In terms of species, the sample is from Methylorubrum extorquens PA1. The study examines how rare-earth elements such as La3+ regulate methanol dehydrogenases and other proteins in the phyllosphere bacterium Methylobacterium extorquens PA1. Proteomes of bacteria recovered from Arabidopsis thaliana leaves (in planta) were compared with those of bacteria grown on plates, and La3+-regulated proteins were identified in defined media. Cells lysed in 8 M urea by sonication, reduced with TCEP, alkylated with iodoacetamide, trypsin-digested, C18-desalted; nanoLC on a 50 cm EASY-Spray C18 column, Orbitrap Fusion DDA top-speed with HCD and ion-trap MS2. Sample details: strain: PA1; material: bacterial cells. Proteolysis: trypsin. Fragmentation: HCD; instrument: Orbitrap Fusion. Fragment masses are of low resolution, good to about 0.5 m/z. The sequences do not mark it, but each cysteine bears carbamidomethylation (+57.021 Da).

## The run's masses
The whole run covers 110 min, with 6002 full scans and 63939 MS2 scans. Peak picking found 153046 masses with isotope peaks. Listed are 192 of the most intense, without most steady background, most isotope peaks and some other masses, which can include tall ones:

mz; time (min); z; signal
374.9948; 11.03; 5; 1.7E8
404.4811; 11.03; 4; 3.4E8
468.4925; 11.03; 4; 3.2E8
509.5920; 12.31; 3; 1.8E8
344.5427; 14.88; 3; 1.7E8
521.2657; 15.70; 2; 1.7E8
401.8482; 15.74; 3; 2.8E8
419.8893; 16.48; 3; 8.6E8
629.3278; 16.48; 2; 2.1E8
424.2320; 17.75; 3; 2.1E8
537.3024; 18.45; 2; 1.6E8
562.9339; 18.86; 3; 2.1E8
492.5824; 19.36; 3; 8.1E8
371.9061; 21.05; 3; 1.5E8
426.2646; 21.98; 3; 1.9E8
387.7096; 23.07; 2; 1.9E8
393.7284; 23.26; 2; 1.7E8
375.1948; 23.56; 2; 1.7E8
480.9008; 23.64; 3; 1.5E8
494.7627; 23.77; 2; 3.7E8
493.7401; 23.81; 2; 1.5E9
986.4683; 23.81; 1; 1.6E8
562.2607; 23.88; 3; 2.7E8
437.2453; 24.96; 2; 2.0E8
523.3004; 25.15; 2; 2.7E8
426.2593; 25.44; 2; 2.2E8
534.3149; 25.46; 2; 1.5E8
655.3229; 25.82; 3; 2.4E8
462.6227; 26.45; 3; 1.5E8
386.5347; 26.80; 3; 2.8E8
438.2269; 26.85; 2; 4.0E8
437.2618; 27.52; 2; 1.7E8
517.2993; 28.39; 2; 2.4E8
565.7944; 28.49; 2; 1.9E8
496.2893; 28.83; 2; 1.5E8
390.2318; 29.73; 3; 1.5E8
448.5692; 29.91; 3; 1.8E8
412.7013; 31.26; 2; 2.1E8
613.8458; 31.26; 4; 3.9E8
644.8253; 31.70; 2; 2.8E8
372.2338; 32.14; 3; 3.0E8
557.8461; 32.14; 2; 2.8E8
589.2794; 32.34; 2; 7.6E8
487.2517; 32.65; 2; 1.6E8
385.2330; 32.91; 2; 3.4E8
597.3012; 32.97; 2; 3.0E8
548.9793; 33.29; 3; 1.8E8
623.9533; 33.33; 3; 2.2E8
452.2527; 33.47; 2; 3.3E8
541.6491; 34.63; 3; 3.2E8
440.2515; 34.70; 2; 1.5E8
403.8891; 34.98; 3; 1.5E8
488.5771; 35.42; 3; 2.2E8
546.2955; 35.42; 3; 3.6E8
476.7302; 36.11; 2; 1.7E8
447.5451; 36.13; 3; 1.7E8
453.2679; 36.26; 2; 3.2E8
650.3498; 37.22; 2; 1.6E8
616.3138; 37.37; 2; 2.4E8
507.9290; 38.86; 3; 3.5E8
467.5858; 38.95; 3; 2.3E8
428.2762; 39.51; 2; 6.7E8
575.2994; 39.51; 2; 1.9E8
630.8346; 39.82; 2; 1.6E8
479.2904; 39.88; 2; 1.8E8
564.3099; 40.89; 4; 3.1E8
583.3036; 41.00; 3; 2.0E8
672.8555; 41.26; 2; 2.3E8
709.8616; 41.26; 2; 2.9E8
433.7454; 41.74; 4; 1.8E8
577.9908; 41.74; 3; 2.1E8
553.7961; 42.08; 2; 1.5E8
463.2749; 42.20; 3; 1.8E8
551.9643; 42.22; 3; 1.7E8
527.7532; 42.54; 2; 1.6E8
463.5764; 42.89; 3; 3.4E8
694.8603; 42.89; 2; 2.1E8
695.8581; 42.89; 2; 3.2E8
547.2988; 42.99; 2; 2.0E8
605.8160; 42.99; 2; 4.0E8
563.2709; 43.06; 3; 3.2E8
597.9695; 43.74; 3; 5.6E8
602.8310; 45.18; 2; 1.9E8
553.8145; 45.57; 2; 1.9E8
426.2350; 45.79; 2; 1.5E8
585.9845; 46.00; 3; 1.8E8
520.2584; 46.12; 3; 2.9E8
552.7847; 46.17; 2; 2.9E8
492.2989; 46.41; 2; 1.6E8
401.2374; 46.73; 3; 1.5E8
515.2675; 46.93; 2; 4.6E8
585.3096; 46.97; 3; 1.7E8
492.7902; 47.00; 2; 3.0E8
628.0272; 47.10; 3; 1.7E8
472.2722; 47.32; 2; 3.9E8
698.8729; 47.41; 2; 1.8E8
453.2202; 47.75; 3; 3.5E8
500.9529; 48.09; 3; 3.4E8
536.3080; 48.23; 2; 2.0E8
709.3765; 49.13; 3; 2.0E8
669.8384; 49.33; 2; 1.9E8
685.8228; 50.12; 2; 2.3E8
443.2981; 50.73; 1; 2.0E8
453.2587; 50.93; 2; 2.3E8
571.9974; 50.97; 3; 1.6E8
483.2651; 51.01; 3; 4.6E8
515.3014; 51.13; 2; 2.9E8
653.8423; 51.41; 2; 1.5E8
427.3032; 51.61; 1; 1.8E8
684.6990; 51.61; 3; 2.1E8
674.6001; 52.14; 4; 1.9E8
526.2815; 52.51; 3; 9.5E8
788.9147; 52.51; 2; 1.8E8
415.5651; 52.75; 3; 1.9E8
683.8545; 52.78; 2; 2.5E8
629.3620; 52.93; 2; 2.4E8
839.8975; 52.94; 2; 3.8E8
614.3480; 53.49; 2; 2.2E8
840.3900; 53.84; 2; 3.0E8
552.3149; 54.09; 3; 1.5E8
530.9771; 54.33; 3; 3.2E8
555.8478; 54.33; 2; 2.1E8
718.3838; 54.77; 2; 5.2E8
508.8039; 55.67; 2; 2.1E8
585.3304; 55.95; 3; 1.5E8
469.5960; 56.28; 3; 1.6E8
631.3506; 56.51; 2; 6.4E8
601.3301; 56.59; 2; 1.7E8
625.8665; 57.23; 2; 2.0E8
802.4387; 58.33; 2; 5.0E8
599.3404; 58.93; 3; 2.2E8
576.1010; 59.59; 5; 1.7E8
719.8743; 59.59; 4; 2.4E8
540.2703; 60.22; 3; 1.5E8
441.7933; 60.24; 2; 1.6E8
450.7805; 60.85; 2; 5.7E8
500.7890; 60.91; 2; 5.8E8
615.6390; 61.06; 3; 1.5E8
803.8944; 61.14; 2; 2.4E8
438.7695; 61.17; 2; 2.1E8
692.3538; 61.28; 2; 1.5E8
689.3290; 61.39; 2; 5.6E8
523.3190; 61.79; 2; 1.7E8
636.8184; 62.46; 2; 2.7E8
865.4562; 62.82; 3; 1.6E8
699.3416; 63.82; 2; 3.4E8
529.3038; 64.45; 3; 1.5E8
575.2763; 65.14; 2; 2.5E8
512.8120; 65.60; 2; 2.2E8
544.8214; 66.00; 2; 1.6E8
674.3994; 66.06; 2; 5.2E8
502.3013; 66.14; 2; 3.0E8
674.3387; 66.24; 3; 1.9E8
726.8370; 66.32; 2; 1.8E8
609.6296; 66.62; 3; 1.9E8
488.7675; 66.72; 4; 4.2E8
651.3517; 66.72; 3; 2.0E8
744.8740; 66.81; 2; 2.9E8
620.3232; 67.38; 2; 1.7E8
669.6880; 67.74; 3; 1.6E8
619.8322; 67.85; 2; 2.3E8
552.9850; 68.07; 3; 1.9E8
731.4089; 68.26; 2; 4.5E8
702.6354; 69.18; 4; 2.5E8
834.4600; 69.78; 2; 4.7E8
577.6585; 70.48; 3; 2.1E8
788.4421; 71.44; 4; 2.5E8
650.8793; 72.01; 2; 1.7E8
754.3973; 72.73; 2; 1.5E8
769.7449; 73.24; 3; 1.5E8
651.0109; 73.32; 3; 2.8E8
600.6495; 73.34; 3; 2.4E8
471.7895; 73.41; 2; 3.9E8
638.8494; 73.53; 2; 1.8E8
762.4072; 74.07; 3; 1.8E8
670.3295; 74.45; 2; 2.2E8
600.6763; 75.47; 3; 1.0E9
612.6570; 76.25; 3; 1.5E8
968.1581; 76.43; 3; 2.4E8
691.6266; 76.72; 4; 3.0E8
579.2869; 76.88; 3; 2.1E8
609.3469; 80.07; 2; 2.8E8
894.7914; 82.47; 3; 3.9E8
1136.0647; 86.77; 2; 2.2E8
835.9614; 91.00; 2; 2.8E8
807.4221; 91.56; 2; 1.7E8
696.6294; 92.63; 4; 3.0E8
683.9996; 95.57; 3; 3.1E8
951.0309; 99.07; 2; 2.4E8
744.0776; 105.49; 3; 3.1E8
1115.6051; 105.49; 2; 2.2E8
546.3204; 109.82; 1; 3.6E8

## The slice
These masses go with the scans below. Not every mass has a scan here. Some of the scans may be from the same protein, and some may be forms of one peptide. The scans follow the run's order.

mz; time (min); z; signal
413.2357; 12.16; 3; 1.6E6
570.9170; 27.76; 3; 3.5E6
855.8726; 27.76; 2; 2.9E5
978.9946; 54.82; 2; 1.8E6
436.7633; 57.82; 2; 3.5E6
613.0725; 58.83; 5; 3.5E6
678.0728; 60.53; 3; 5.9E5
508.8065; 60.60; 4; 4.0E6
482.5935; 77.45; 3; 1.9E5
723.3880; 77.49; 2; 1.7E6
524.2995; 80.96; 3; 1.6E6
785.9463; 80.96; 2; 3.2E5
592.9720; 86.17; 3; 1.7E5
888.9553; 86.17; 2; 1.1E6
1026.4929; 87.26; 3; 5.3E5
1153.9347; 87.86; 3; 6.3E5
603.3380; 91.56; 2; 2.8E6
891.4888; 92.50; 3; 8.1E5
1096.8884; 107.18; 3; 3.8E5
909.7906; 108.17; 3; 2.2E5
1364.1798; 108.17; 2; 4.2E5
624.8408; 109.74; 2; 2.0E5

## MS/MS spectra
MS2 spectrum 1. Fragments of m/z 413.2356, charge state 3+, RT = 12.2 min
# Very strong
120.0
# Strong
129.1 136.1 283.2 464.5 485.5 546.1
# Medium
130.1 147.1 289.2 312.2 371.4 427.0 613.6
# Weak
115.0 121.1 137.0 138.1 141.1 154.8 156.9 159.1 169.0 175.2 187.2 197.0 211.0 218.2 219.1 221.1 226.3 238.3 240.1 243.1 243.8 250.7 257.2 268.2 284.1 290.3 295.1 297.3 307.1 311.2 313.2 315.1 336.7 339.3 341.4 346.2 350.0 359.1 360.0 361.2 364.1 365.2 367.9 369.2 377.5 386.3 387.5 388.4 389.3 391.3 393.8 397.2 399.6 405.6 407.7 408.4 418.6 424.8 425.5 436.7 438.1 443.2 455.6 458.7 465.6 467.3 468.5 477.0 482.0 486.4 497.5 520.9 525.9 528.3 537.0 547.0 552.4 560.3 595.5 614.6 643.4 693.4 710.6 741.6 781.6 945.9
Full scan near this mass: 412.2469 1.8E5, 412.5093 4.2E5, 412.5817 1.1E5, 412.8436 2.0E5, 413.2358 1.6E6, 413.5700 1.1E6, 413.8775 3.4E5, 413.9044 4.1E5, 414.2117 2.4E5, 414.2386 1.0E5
Best hit: FYGEKKPVAAK
Assignment confidence: high
Not ruled out: none found
Explained peaks: 147.1 is y1+, 218.2 is y2+, 289.2 is y3+, 388.4 is y4+, 485.5 is y5+, 613.6 is y6+, 741.6 is y7+, 371.4 is y7++, 464.5 is y9++, 546.1 is y10++, 311.2 is b2+, 377.5 is b6++, 129.1 is y1-H2O+, 427.0 is y8-H2O++, 283.2 is a2+, 120.0 is imm F, 136.1 is imm Y, 486.4 is y5+ iso1, 614.6 is y6+ iso1

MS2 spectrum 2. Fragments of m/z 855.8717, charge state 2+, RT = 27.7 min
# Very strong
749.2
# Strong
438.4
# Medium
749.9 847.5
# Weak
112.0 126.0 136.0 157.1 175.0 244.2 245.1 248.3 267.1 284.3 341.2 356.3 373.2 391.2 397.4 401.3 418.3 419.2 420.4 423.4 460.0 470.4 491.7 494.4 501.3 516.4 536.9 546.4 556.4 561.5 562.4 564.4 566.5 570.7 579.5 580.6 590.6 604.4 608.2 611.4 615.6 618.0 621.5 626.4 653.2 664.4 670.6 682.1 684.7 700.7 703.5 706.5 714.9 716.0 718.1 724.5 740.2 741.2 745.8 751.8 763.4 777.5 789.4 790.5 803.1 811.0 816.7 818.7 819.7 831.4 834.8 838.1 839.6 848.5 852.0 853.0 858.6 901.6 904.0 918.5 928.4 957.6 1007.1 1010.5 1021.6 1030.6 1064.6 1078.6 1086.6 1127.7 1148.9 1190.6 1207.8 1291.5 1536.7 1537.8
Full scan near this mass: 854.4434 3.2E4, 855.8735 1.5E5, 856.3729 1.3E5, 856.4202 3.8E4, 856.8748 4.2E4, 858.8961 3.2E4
Best hit: VDGMTCEGCAEAVRR
Assignment confidence: fairly high
Not ruled out: none found
Explained peaks: 175.0 is y1+, 501.3 is y4+, 604.4 is y10++, 749.2 is y13++, 664.4 is b6+, 1010.5 is b9+, 1536.7 is b14+, 157.1 is y1-H2O+, 1030.6 is y9-NH3+, 1291.5 is y11-NH3+, 244.2 is a3+, 1537.8 is b14+ iso1

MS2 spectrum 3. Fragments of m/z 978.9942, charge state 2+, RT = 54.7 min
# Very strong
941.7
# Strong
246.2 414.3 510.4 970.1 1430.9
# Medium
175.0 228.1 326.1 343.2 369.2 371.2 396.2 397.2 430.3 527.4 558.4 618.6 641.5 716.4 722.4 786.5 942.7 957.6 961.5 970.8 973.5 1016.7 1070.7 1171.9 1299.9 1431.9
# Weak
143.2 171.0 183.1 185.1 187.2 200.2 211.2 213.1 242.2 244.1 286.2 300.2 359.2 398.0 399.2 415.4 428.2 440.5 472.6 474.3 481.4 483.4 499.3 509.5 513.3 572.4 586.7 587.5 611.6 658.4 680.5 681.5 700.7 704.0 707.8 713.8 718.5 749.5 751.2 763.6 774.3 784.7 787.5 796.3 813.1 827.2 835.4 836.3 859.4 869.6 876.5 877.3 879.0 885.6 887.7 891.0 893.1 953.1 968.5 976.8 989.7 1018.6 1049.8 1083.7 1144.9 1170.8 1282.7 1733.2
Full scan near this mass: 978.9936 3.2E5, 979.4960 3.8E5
Best hit: QVDAIMQTEPQSAQAIAR
Assignment confidence: high
Not ruled out: none found
Explained peaks: 175.0 is y1+, 246.2 is y2+, 359.2 is y3+, 430.3 is y4+, 558.4 is y5+, 716.4 is y7+, 941.7 is y9+, 1070.7 is y10+, 1171.9 is y11+, 1299.9 is y12+, 1430.9 is y13+, 228.1 is b2+, 343.2 is b3+, 414.3 is b4+, 527.4 is b5+, 658.4 is b6+, 786.5 is b7+, 887.7 is b8+, 1016.7 is b9+, 611.6 is y6-H2O+, 1282.7 is y12-NH3+, 211.2 is b2-NH3+, 326.1 is b3-NH3+, 396.2 is b4-H2O+, 397.2 is b4-NH3+, 509.5 is b5-H2O+, 510.4 is b5-NH3+, 869.6 is b8-H2O+, 200.2 is a2+, 499.3 is a5+, 859.4 is a8+, 641.5 is b6-NH3+ or y12-H2O++, 970.1 is parent-H2O++, 398.0 is b4-NH3+ iso1, 415.4 is b4+ iso1, 787.5 is b7+ iso1, 942.7 is y9+ iso1, 1431.9 is y13+ iso1

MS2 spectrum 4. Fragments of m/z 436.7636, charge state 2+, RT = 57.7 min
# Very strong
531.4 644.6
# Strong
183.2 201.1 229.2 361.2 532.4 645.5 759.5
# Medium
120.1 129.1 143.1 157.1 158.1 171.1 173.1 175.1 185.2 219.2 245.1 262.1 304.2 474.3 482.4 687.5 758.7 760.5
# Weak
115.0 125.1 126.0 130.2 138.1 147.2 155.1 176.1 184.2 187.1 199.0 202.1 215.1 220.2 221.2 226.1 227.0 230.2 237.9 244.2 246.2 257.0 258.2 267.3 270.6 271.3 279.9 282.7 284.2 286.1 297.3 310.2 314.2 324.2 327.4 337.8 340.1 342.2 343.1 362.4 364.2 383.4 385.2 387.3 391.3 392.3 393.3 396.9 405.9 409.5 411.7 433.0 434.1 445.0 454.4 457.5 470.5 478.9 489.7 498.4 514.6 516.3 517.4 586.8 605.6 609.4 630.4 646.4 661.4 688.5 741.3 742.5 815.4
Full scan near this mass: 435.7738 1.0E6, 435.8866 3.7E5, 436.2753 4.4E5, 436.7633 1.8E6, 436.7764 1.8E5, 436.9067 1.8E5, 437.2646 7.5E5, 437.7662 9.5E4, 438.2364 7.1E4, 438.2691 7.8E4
Best hit: IDLGLVSR
Assignment confidence: fairly high
Not ruled out: none found
Explained peaks: 175.1 is y1+, 262.1 is y2+, 361.2 is y3+, 474.3 is y4+, 531.4 is y5+, 644.6 is y6+, 759.5 is y7+, 229.2 is b2+, 342.2 is b3+, 157.1 is y1-H2O+, 245.1 is y2-NH3+, 324.2 is b3-H2O+, 201.1 is a2+, 362.4 is y3+ iso1, 532.4 is y5+ iso1, 645.5 is y6+ iso1

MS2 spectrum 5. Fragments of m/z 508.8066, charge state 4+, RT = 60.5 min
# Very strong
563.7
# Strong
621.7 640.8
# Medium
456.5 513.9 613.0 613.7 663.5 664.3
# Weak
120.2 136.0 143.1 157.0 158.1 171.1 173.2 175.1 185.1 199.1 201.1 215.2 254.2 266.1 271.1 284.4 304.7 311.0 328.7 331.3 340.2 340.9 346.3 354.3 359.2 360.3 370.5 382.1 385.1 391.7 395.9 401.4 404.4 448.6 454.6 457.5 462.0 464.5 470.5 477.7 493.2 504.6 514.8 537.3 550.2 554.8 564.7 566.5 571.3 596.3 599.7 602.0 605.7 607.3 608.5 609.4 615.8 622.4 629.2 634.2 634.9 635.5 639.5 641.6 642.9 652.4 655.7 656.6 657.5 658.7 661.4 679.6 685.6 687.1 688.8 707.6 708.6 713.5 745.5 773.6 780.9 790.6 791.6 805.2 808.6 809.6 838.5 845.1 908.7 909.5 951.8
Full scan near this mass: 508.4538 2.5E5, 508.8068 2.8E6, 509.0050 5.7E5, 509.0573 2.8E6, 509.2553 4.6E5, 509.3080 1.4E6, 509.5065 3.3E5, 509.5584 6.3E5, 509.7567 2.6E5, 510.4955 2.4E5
Best hit: LGPRPSVTVVDRVPSLALR
Assignment confidence: high
Not ruled out: none found
Explained peaks: 656.6 is y6+, 456.5 is y8++, 513.9 is y9++, 563.7 is y10++, 613.0 is y11++, 663.5 is y12++, 621.7 is y17+++, 640.8 is y18+++, 171.1 is b2+, 608.5 is b6+, 707.6 is b7+, 808.6 is b8+, 609.4 is b6+ iso1, 657.5 is y6+ iso1, 708.6 is b7+ iso1

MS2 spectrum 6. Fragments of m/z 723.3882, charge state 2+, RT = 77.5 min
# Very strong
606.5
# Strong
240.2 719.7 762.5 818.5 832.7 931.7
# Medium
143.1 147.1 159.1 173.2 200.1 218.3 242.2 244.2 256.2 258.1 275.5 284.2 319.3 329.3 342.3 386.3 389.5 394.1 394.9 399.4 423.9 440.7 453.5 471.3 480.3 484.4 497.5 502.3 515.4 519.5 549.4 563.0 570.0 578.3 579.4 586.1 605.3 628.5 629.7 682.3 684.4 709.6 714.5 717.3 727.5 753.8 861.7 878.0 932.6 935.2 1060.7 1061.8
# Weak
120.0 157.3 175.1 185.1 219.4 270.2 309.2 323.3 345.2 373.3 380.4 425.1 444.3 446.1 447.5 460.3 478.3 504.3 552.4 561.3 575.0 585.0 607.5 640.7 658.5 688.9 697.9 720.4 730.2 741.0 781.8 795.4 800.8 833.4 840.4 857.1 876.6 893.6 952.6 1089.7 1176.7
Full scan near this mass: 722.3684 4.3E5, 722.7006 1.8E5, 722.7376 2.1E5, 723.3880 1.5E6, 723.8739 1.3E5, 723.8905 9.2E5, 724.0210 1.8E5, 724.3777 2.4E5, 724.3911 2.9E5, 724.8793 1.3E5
Best hit: GSIQEVLLGAEMAK
Assignment confidence: high
Not ruled out: none found
Explained peaks: 147.1 is y1+, 218.3 is y2+, 478.3 is y4+, 549.4 is y5+, 606.5 is y6+, 719.7 is y7+, 832.7 is y8+, 931.7 is y9+, 1060.7 is y10+, 258.1 is b3+, 386.3 is b4+, 515.4 is b5+, 727.5 is b7+, 840.4 is b8+, 460.3 is y4-H2O+, 240.2 is b3-H2O+, 497.5 is b5-H2O+, 714.5 is parent-H2O++, 607.5 is y6+ iso1, 932.6 is y9+ iso1, 1061.8 is y10+ iso1

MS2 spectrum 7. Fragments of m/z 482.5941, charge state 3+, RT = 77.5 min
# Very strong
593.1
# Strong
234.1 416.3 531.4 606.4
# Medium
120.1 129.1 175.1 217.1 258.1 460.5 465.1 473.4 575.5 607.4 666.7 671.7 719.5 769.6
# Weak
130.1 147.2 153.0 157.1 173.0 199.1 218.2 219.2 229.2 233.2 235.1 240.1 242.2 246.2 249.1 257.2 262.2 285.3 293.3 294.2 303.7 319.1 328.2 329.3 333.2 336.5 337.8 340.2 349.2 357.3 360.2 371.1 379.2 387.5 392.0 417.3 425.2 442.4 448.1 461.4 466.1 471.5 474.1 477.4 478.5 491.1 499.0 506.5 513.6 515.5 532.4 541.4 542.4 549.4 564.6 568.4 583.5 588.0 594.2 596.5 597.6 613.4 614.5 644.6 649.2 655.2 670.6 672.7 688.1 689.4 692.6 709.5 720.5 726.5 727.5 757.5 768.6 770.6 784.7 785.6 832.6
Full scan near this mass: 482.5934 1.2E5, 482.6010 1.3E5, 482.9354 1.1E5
The same neutral mass as scan 6, in a different charge state and at about the same time. Shared peaks include that scan's b3+, b5+, y1+, y6+, y7+ and y8+.
Best hit: GSIQEVLLGAEMAK
Assignment confidence: high
Not ruled out: none found
Explained peaks: 147.2 is y1+, 349.2 is y3+, 175.1 is y3++, 606.4 is y6+, 719.5 is y7+, 832.6 is y8+, 416.3 is y8++, 258.1 is b3+, 515.5 is b5+, 607.4 is y6+ iso1, 720.5 is y7+ iso1

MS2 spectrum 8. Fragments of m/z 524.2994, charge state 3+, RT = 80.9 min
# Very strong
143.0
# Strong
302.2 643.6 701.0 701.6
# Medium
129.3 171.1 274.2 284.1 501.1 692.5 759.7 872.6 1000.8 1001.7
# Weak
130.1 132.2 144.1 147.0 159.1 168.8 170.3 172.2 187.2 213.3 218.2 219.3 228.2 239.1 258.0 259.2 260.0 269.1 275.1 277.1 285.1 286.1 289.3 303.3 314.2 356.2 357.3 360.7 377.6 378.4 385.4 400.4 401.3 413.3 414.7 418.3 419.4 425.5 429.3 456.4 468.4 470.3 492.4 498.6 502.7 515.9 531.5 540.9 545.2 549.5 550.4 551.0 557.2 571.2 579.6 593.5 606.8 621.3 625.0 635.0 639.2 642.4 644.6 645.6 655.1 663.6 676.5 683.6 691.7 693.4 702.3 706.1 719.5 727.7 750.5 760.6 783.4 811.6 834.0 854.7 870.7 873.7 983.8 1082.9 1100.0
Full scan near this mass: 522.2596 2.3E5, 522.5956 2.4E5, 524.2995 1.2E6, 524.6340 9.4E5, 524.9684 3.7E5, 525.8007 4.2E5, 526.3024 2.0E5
Best hit: AVDWVKLDLLEAAK
Assignment confidence: high
Not ruled out: none found
Explained peaks: 147.0 is y1+, 218.2 is y2+, 289.3 is y3+, 418.3 is y4+, 531.5 is y5+, 759.7 is y7+, 872.6 is y8+, 1000.8 is y9+, 501.1 is y9++, 643.6 is y11++, 701.0 is y12++, 750.5 is y13++, 171.1 is b2+, 286.1 is b3+, 129.3 is y1-H2O+, 401.3 is y4-NH3+, 143.0 is a2+, 159.1 is imm W, 419.4 is y4+ iso1, 760.6 is y7+ iso1, 873.7 is y8+ iso1, 1001.7 is y9+ iso1

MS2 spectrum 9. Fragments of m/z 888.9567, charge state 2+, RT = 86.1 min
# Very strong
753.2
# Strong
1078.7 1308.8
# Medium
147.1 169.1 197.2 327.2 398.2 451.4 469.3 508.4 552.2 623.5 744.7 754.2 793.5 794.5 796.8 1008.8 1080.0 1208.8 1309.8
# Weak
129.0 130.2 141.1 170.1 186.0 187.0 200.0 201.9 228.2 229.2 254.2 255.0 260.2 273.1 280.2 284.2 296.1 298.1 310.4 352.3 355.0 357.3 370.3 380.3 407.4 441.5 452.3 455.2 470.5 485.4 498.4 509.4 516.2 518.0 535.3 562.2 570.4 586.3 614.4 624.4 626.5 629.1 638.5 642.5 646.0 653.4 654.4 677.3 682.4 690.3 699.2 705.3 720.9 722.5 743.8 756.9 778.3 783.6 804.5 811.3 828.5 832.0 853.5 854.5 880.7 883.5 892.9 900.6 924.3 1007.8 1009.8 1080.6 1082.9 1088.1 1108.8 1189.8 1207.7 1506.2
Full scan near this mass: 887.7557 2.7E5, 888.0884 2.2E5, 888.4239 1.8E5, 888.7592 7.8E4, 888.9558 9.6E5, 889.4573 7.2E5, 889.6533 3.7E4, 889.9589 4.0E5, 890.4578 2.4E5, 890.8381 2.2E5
Best hit: AGGSPVTEADVAVDTFLK
Assignment confidence: high
Not ruled out: none found
Explained peaks: 147.1 is y1+, 260.2 is y2+, 407.4 is y3+, 508.4 is y4+, 623.5 is y5+, 722.5 is y6+, 793.5 is y7+, 892.9 is y8+, 1007.8 is y9+, 1078.7 is y10+, 1207.7 is y11+, 1308.8 is y12+, 753.2 is y14++, 796.8 is y15++, 853.5 is y17++, 129.0 is b2+, 273.1 is b4+, 370.3 is b5+, 469.3 is b6+, 570.4 is b7+, 1189.8 is y11-H2O+, 255.0 is b4-H2O+, 352.3 is b5-H2O+, 451.4 is b6-H2O+, 552.2 is b7-H2O+, 452.3 is b6-H2O+ iso1, 509.4 is y4+ iso1, 1309.8 is y12+ iso1

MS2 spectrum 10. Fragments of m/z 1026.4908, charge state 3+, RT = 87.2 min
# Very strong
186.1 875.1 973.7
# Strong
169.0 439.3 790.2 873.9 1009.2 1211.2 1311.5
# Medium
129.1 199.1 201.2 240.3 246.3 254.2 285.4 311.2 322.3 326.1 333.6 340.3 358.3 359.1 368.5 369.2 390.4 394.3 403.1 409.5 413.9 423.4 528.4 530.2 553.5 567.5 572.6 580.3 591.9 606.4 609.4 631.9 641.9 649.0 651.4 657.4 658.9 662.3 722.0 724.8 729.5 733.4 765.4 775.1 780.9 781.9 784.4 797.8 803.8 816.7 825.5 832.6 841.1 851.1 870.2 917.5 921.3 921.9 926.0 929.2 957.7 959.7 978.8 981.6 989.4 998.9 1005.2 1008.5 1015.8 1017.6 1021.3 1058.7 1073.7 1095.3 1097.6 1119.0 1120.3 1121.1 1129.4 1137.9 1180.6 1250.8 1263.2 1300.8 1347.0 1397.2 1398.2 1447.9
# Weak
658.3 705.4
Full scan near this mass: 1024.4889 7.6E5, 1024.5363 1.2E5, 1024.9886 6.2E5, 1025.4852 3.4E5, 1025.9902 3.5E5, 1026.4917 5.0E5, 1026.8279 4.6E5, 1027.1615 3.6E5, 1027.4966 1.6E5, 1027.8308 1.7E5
Best hit: GQVTAAEFQEALANSPYTLEMSADHIQR
Assignment confidence: high
Not ruled out: none found
Explained peaks: 553.5 is y4+, 957.7 is y8+, 1300.8 is y11+, 973.7 is y17++, 1009.2 is y18++, 1073.7 is y19++, 1137.9 is y20++, 1211.2 is y21++, 1311.5 is y23++, 1347.0 is y24++, 1397.2 is y25++, 186.1 is b2+, 528.4 is b6+, 657.4 is b7+, 1263.2 is b24++, 439.3 is b5-H2O+, 285.4 is b3+ or y2-H2O+

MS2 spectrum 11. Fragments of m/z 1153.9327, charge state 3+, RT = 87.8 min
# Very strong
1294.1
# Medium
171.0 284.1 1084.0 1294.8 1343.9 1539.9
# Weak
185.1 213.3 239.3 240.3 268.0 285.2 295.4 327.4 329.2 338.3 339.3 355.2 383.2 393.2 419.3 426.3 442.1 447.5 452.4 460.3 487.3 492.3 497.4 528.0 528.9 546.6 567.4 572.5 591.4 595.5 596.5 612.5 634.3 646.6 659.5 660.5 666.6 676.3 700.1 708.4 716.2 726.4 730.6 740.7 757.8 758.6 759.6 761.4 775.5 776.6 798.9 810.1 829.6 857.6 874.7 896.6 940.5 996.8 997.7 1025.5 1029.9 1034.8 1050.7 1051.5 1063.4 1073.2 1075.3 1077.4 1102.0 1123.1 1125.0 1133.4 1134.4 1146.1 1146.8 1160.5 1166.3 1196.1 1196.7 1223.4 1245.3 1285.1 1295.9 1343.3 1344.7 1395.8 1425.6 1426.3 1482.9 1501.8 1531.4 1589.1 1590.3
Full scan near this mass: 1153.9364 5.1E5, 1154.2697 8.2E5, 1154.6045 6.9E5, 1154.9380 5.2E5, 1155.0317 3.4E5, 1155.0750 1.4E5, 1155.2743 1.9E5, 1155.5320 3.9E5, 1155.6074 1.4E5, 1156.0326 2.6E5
Best hit: VALVNDYVPVAAGAAGIAPDDLTPIGPSRGDASGPR
Assignment confidence: high
Not ruled out: none found
Explained peaks: 329.2 is y3+, 487.3 is y5+, 1125.0 is y24++, 1196.1 is y26++, 1245.3 is y27++, 1294.1 is y28++, 1343.3 is y29++, 171.0 is b2+, 284.1 is b3+, 383.2 is b4+, 497.4 is b5+, 775.5 is b7+, 874.7 is b8+, 1146.1 is b24++, 355.2 is a4+, 776.6 is b7+ iso1

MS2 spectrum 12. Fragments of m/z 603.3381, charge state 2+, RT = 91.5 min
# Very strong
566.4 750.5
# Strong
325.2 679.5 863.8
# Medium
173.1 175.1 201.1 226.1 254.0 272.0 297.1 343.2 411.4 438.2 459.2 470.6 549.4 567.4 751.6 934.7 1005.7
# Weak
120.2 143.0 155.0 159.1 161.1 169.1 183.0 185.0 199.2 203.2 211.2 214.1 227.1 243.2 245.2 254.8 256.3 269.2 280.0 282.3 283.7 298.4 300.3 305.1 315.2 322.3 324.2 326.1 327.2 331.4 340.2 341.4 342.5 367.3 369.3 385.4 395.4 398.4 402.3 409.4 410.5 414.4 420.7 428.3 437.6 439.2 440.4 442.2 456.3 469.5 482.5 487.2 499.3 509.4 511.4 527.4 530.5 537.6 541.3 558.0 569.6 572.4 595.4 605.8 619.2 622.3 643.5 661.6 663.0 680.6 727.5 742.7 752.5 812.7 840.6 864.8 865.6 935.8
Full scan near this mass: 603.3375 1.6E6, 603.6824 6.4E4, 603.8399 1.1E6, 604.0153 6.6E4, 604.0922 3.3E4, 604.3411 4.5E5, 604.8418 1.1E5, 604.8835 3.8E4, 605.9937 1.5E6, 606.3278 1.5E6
Best hit: EAAALALPFFR
Assignment confidence: high
Not ruled out: none found
Explained peaks: 322.3 is y2+, 566.4 is y4+, 679.5 is y5+, 750.5 is y6+, 863.8 is y7+, 934.7 is y8+, 1005.7 is y9+, 201.1 is b2+, 343.2 is b4+, 456.3 is b5+, 527.4 is b6+, 549.4 is y4-NH3+, 325.2 is b4-H2O+, 438.2 is b5-H2O+, 509.4 is b6-H2O+, 173.1 is a2+, 120.2 is imm F, 439.2 is b5-H2O+ iso1, 567.4 is y4+ iso1, 680.6 is y5+ iso1, 751.6 is y6+ iso1, 864.8 is y7+ iso1, 935.8 is y8+ iso1

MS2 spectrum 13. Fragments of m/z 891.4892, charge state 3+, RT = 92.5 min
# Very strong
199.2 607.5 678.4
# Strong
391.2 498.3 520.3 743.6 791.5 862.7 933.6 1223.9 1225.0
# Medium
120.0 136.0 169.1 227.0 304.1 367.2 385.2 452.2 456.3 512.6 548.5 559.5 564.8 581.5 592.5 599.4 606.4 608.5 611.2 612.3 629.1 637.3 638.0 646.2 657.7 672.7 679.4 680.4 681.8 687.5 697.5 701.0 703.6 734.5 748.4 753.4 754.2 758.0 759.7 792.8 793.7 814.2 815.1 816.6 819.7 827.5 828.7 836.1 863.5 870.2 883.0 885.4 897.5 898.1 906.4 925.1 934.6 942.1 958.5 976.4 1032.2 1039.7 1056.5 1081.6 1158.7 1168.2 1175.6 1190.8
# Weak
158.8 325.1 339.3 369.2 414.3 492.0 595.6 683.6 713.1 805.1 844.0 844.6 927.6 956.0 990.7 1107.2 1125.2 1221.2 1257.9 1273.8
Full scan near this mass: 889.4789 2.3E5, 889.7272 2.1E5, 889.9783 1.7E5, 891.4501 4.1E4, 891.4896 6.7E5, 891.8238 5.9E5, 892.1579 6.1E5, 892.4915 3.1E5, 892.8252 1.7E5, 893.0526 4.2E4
Best hit: IIPTSVITVKDPAFSGLAALASESER
Assignment confidence: high
Not ruled out: none found
Explained peaks: 304.1 is y2+, 391.2 is y3+, 520.3 is y4+, 607.5 is y5+, 678.4 is y6+, 791.5 is y7+, 862.7 is y8+, 933.6 is y9+, 1190.8 is y12+, 753.4 is y15++, 1223.9 is y24++, 512.6 is b5+, 814.2 is b16++, 199.2 is a2+, 120.0 is imm F, 608.5 is y5+ iso1, 679.4 is y6+ iso1, 863.5 is y8+ iso1, 934.6 is y9+ iso1

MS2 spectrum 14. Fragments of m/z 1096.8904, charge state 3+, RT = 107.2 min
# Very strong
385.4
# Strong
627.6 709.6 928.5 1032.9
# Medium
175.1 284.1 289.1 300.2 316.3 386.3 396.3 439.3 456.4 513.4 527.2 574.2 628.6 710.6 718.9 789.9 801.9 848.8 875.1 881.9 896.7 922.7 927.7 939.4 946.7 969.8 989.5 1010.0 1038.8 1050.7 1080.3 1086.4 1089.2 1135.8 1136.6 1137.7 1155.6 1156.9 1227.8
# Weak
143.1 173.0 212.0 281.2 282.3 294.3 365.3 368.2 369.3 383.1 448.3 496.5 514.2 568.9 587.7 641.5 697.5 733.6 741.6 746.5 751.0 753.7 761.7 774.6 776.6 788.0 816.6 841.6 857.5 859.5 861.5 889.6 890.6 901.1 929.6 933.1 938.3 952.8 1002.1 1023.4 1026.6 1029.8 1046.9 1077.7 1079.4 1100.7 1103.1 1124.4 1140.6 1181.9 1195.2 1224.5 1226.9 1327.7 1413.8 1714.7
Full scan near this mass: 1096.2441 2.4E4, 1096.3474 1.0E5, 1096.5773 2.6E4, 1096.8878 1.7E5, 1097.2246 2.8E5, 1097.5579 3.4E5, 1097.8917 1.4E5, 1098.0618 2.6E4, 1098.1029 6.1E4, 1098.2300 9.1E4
Best hit: GEPVLGGVFAPATEQFYEAVAGEGATLNGAPIR
Assignment confidence: fairly high
Not ruled out: none found
Explained peaks: 175.1 is y1+, 385.4 is y3+, 456.4 is y4+, 513.4 is y5+, 627.6 is y6+, 841.6 is y8+, 969.8 is y10+, 1155.6 is y12+, 1226.9 is y13+, 1181.9 is y23++, 284.1 is b3+, 383.1 is b4+, 496.5 is b5+, 709.6 is b8+, 927.7 is b10+, 439.3 is y4-NH3+, 1137.7 is y12-H2O+, 1124.4 is y22-H2O++, 365.3 is b4-H2O+, 1077.7 is b12-H2O+, 938.3 is b18-H2O++, 1023.4 is b20-H2O++, 386.3 is y3+ iso1, 628.6 is y6+ iso1, 710.6 is b8+ iso1

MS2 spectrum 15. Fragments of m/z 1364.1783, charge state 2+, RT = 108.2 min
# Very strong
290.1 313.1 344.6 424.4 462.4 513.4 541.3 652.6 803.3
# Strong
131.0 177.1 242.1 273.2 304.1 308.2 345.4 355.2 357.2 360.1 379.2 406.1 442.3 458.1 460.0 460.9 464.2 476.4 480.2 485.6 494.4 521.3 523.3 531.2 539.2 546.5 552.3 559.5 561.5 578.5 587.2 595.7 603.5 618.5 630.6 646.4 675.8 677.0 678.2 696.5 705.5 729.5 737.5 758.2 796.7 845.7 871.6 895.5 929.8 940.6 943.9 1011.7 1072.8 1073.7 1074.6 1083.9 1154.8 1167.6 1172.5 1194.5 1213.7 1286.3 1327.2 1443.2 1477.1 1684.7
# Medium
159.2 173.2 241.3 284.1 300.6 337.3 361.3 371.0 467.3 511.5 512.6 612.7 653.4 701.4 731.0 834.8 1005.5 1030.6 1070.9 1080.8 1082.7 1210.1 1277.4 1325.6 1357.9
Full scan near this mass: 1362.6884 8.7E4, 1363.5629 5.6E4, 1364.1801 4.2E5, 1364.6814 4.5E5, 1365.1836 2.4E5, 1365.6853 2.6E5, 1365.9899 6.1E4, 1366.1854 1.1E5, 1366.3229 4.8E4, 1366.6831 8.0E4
Best hit: VSATTVAQSLDVAQALTQAGYTATAMTG
Assignment confidence: high
Not ruled out: none found
Explained peaks: 177.1 is y2+, 308.2 is y3+, 379.2 is y4+, 480.2 is y5+, 1172.5 is y12+, 559.5 is b6+, 1073.7 is b11+, 442.3 is b5-H2O+, 541.3 is b6-H2O+, 940.6 is b10-H2O+, 159.2 is a2+ or y2-H2O+, 1074.6 is b11+ iso1

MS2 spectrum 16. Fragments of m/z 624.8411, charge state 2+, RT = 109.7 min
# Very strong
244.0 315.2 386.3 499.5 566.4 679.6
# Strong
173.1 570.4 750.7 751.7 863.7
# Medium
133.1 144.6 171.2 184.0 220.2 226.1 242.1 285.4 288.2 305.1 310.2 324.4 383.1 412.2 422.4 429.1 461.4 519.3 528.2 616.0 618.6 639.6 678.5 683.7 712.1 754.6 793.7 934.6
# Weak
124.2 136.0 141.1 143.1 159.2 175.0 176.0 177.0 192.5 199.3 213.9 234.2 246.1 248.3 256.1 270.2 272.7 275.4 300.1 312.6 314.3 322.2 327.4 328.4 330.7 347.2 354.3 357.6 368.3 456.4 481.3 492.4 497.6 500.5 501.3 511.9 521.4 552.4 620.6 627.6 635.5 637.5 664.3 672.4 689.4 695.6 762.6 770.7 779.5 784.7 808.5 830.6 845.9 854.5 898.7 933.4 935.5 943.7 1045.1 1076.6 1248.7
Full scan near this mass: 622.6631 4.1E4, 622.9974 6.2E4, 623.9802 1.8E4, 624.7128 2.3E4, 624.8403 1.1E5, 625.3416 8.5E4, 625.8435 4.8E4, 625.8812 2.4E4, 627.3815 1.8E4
Against scan 12, the neutral mass is about 43.01 Da heavier. Recurring here: scan 12's y2+, y4+, y5+, y6+, y7+ and y8+. Moved by the same mass: that scan's b2+ to 244.0, b4+ to 386.3, b5+ to 499.5, b6+ to 570.4.
Best hit: [Carbamyl]-EAAALALPFFR
Assignment confidence: fairly high
Not ruled out: none found
Explained peaks: 322.2 is y2+, 566.4 is y4+, 679.6 is y5+, 750.7 is y6+, 863.7 is y7+, 934.6 is y8+, 1076.6 is y10+, 173.1 is b1+, 244.0 is b2+, 315.2 is b3+, 386.3 is b4+, 499.5 is b5+, 570.4 is b6+, 683.7 is b7+, 226.1 is b2-H2O+, 368.3 is b4-H2O+, 481.3 is b5-H2O+, 552.4 is b6-H2O+, 762.6 is b8-H2O+, 616.0 is parent-H2O++, 500.5 is b5+ iso1, 751.7 is y6+ iso1, 935.5 is y8+ iso1

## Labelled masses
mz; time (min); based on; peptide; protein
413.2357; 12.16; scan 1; FYGEKKPVAAK; ABC transporter substrate-binding protein (A0A1S1P7X0)
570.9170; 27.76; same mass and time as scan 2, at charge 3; VDGMTCEGCAEAVRR; Heavy metal transporter (A0A1S1PBE3)
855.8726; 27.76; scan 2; VDGMTCEGCAEAVRR; Heavy metal transporter (A0A1S1PBE3)
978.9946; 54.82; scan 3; QVDAIMQTEPQSAQAIAR; ABC transporter substrate-binding protein (A0A1S1P7X0)
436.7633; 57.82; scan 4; IDLGLVSR; Putative inositol monophosphatase family protein (A0A2N9AX37)
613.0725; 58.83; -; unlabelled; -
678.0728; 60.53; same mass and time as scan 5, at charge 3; LGPRPSVTVVDRVPSLALR; Putative inositol monophosphatase family protein (A0A2N9AX37)
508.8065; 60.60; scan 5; LGPRPSVTVVDRVPSLALR; Putative inositol monophosphatase family protein (A0A2N9AX37)
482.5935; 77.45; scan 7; GSIQEVLLGAEMAK; ABC transporter substrate-binding protein (A0A1S1P7X0)
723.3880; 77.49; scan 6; GSIQEVLLGAEMAK; ABC transporter substrate-binding protein (A0A1S1P7X0)
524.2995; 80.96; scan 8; AVDWVKLDLLEAAK; ABC transporter substrate-binding protein (A0A1S1P7X0)
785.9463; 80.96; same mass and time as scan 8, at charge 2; AVDWVKLDLLEAAK; ABC transporter substrate-binding protein (A0A1S1P7X0)
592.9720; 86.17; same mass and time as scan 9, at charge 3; AGGSPVTEADVAVDTFLK; Putative inositol monophosphatase family protein (A0A2N9AX37)
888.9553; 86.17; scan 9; AGGSPVTEADVAVDTFLK; Putative inositol monophosphatase family protein (A0A2N9AX37)
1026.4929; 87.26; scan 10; GQVTAAEFQEALANSPYTLEMSADHIQR; ABC transporter substrate-binding protein (A0A1S1P7X0)
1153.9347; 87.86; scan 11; VALVNDYVPVAAGAAGIAPDDLTPIGPSRGDASGPR; Glucokinase (A0AAX3WE28)
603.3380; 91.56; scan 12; EAAALALPFFR; Putative inositol monophosphatase family protein (A0A2N9AX37)
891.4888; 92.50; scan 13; IIPTSVITVKDPAFSGLAALASESER; Glucokinase (A0AAX3WE28)
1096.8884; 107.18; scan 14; GEPVLGGVFAPATEQFYEAVAGEGATLNGAPIR; Putative inositol monophosphatase family protein (A0A2N9AX37)
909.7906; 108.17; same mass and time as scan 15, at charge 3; VSATTVAQSLDVAQALTQAGYTATAMTG; Heavy metal transporter (A0A1S1PBE3)
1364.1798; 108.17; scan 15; VSATTVAQSLDVAQALTQAGYTATAMTG; Heavy metal transporter (A0A1S1PBE3)
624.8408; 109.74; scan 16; [Carbamyl]-EAAALALPFFR; Putative inositol monophosphatase family protein (A0A2N9AX37)

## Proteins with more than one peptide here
- Scans 1, 3, 6, 7, 8 and 10: 5 peptides of ABC transporter substrate-binding protein (BK022_06645, A0A1S1P7X0, Methylorubrum extorquens). These scans cover residues 138-151, 177-194, 221-231, 261-288 and 307-320 of its 326 residues.
- Scans 2 and 15: 2 peptides of Heavy metal transporter (BK022_06545, A0A1S1PBE3, Methylorubrum extorquens). These scans cover residues 12-26 and 46-73 of its 73 residues.
- Scans 4, 5, 9, 12, 14 and 16: 5 peptides of Putative inositol monophosphatase family protein (TK0001_5316, A0A2N9AX37, Methylorubrum extorquens). These scans cover residues 41-51, 64-81, 139-171, 200-218 and 227-234 of its 292 residues.
- Scans 11 and 13: 2 peptides of Glucokinase (KEC54_25330, A0AAX3WE28, Methylorubrum extorquens). These scans cover residues 97-132 and 296-321 of its 333 residues.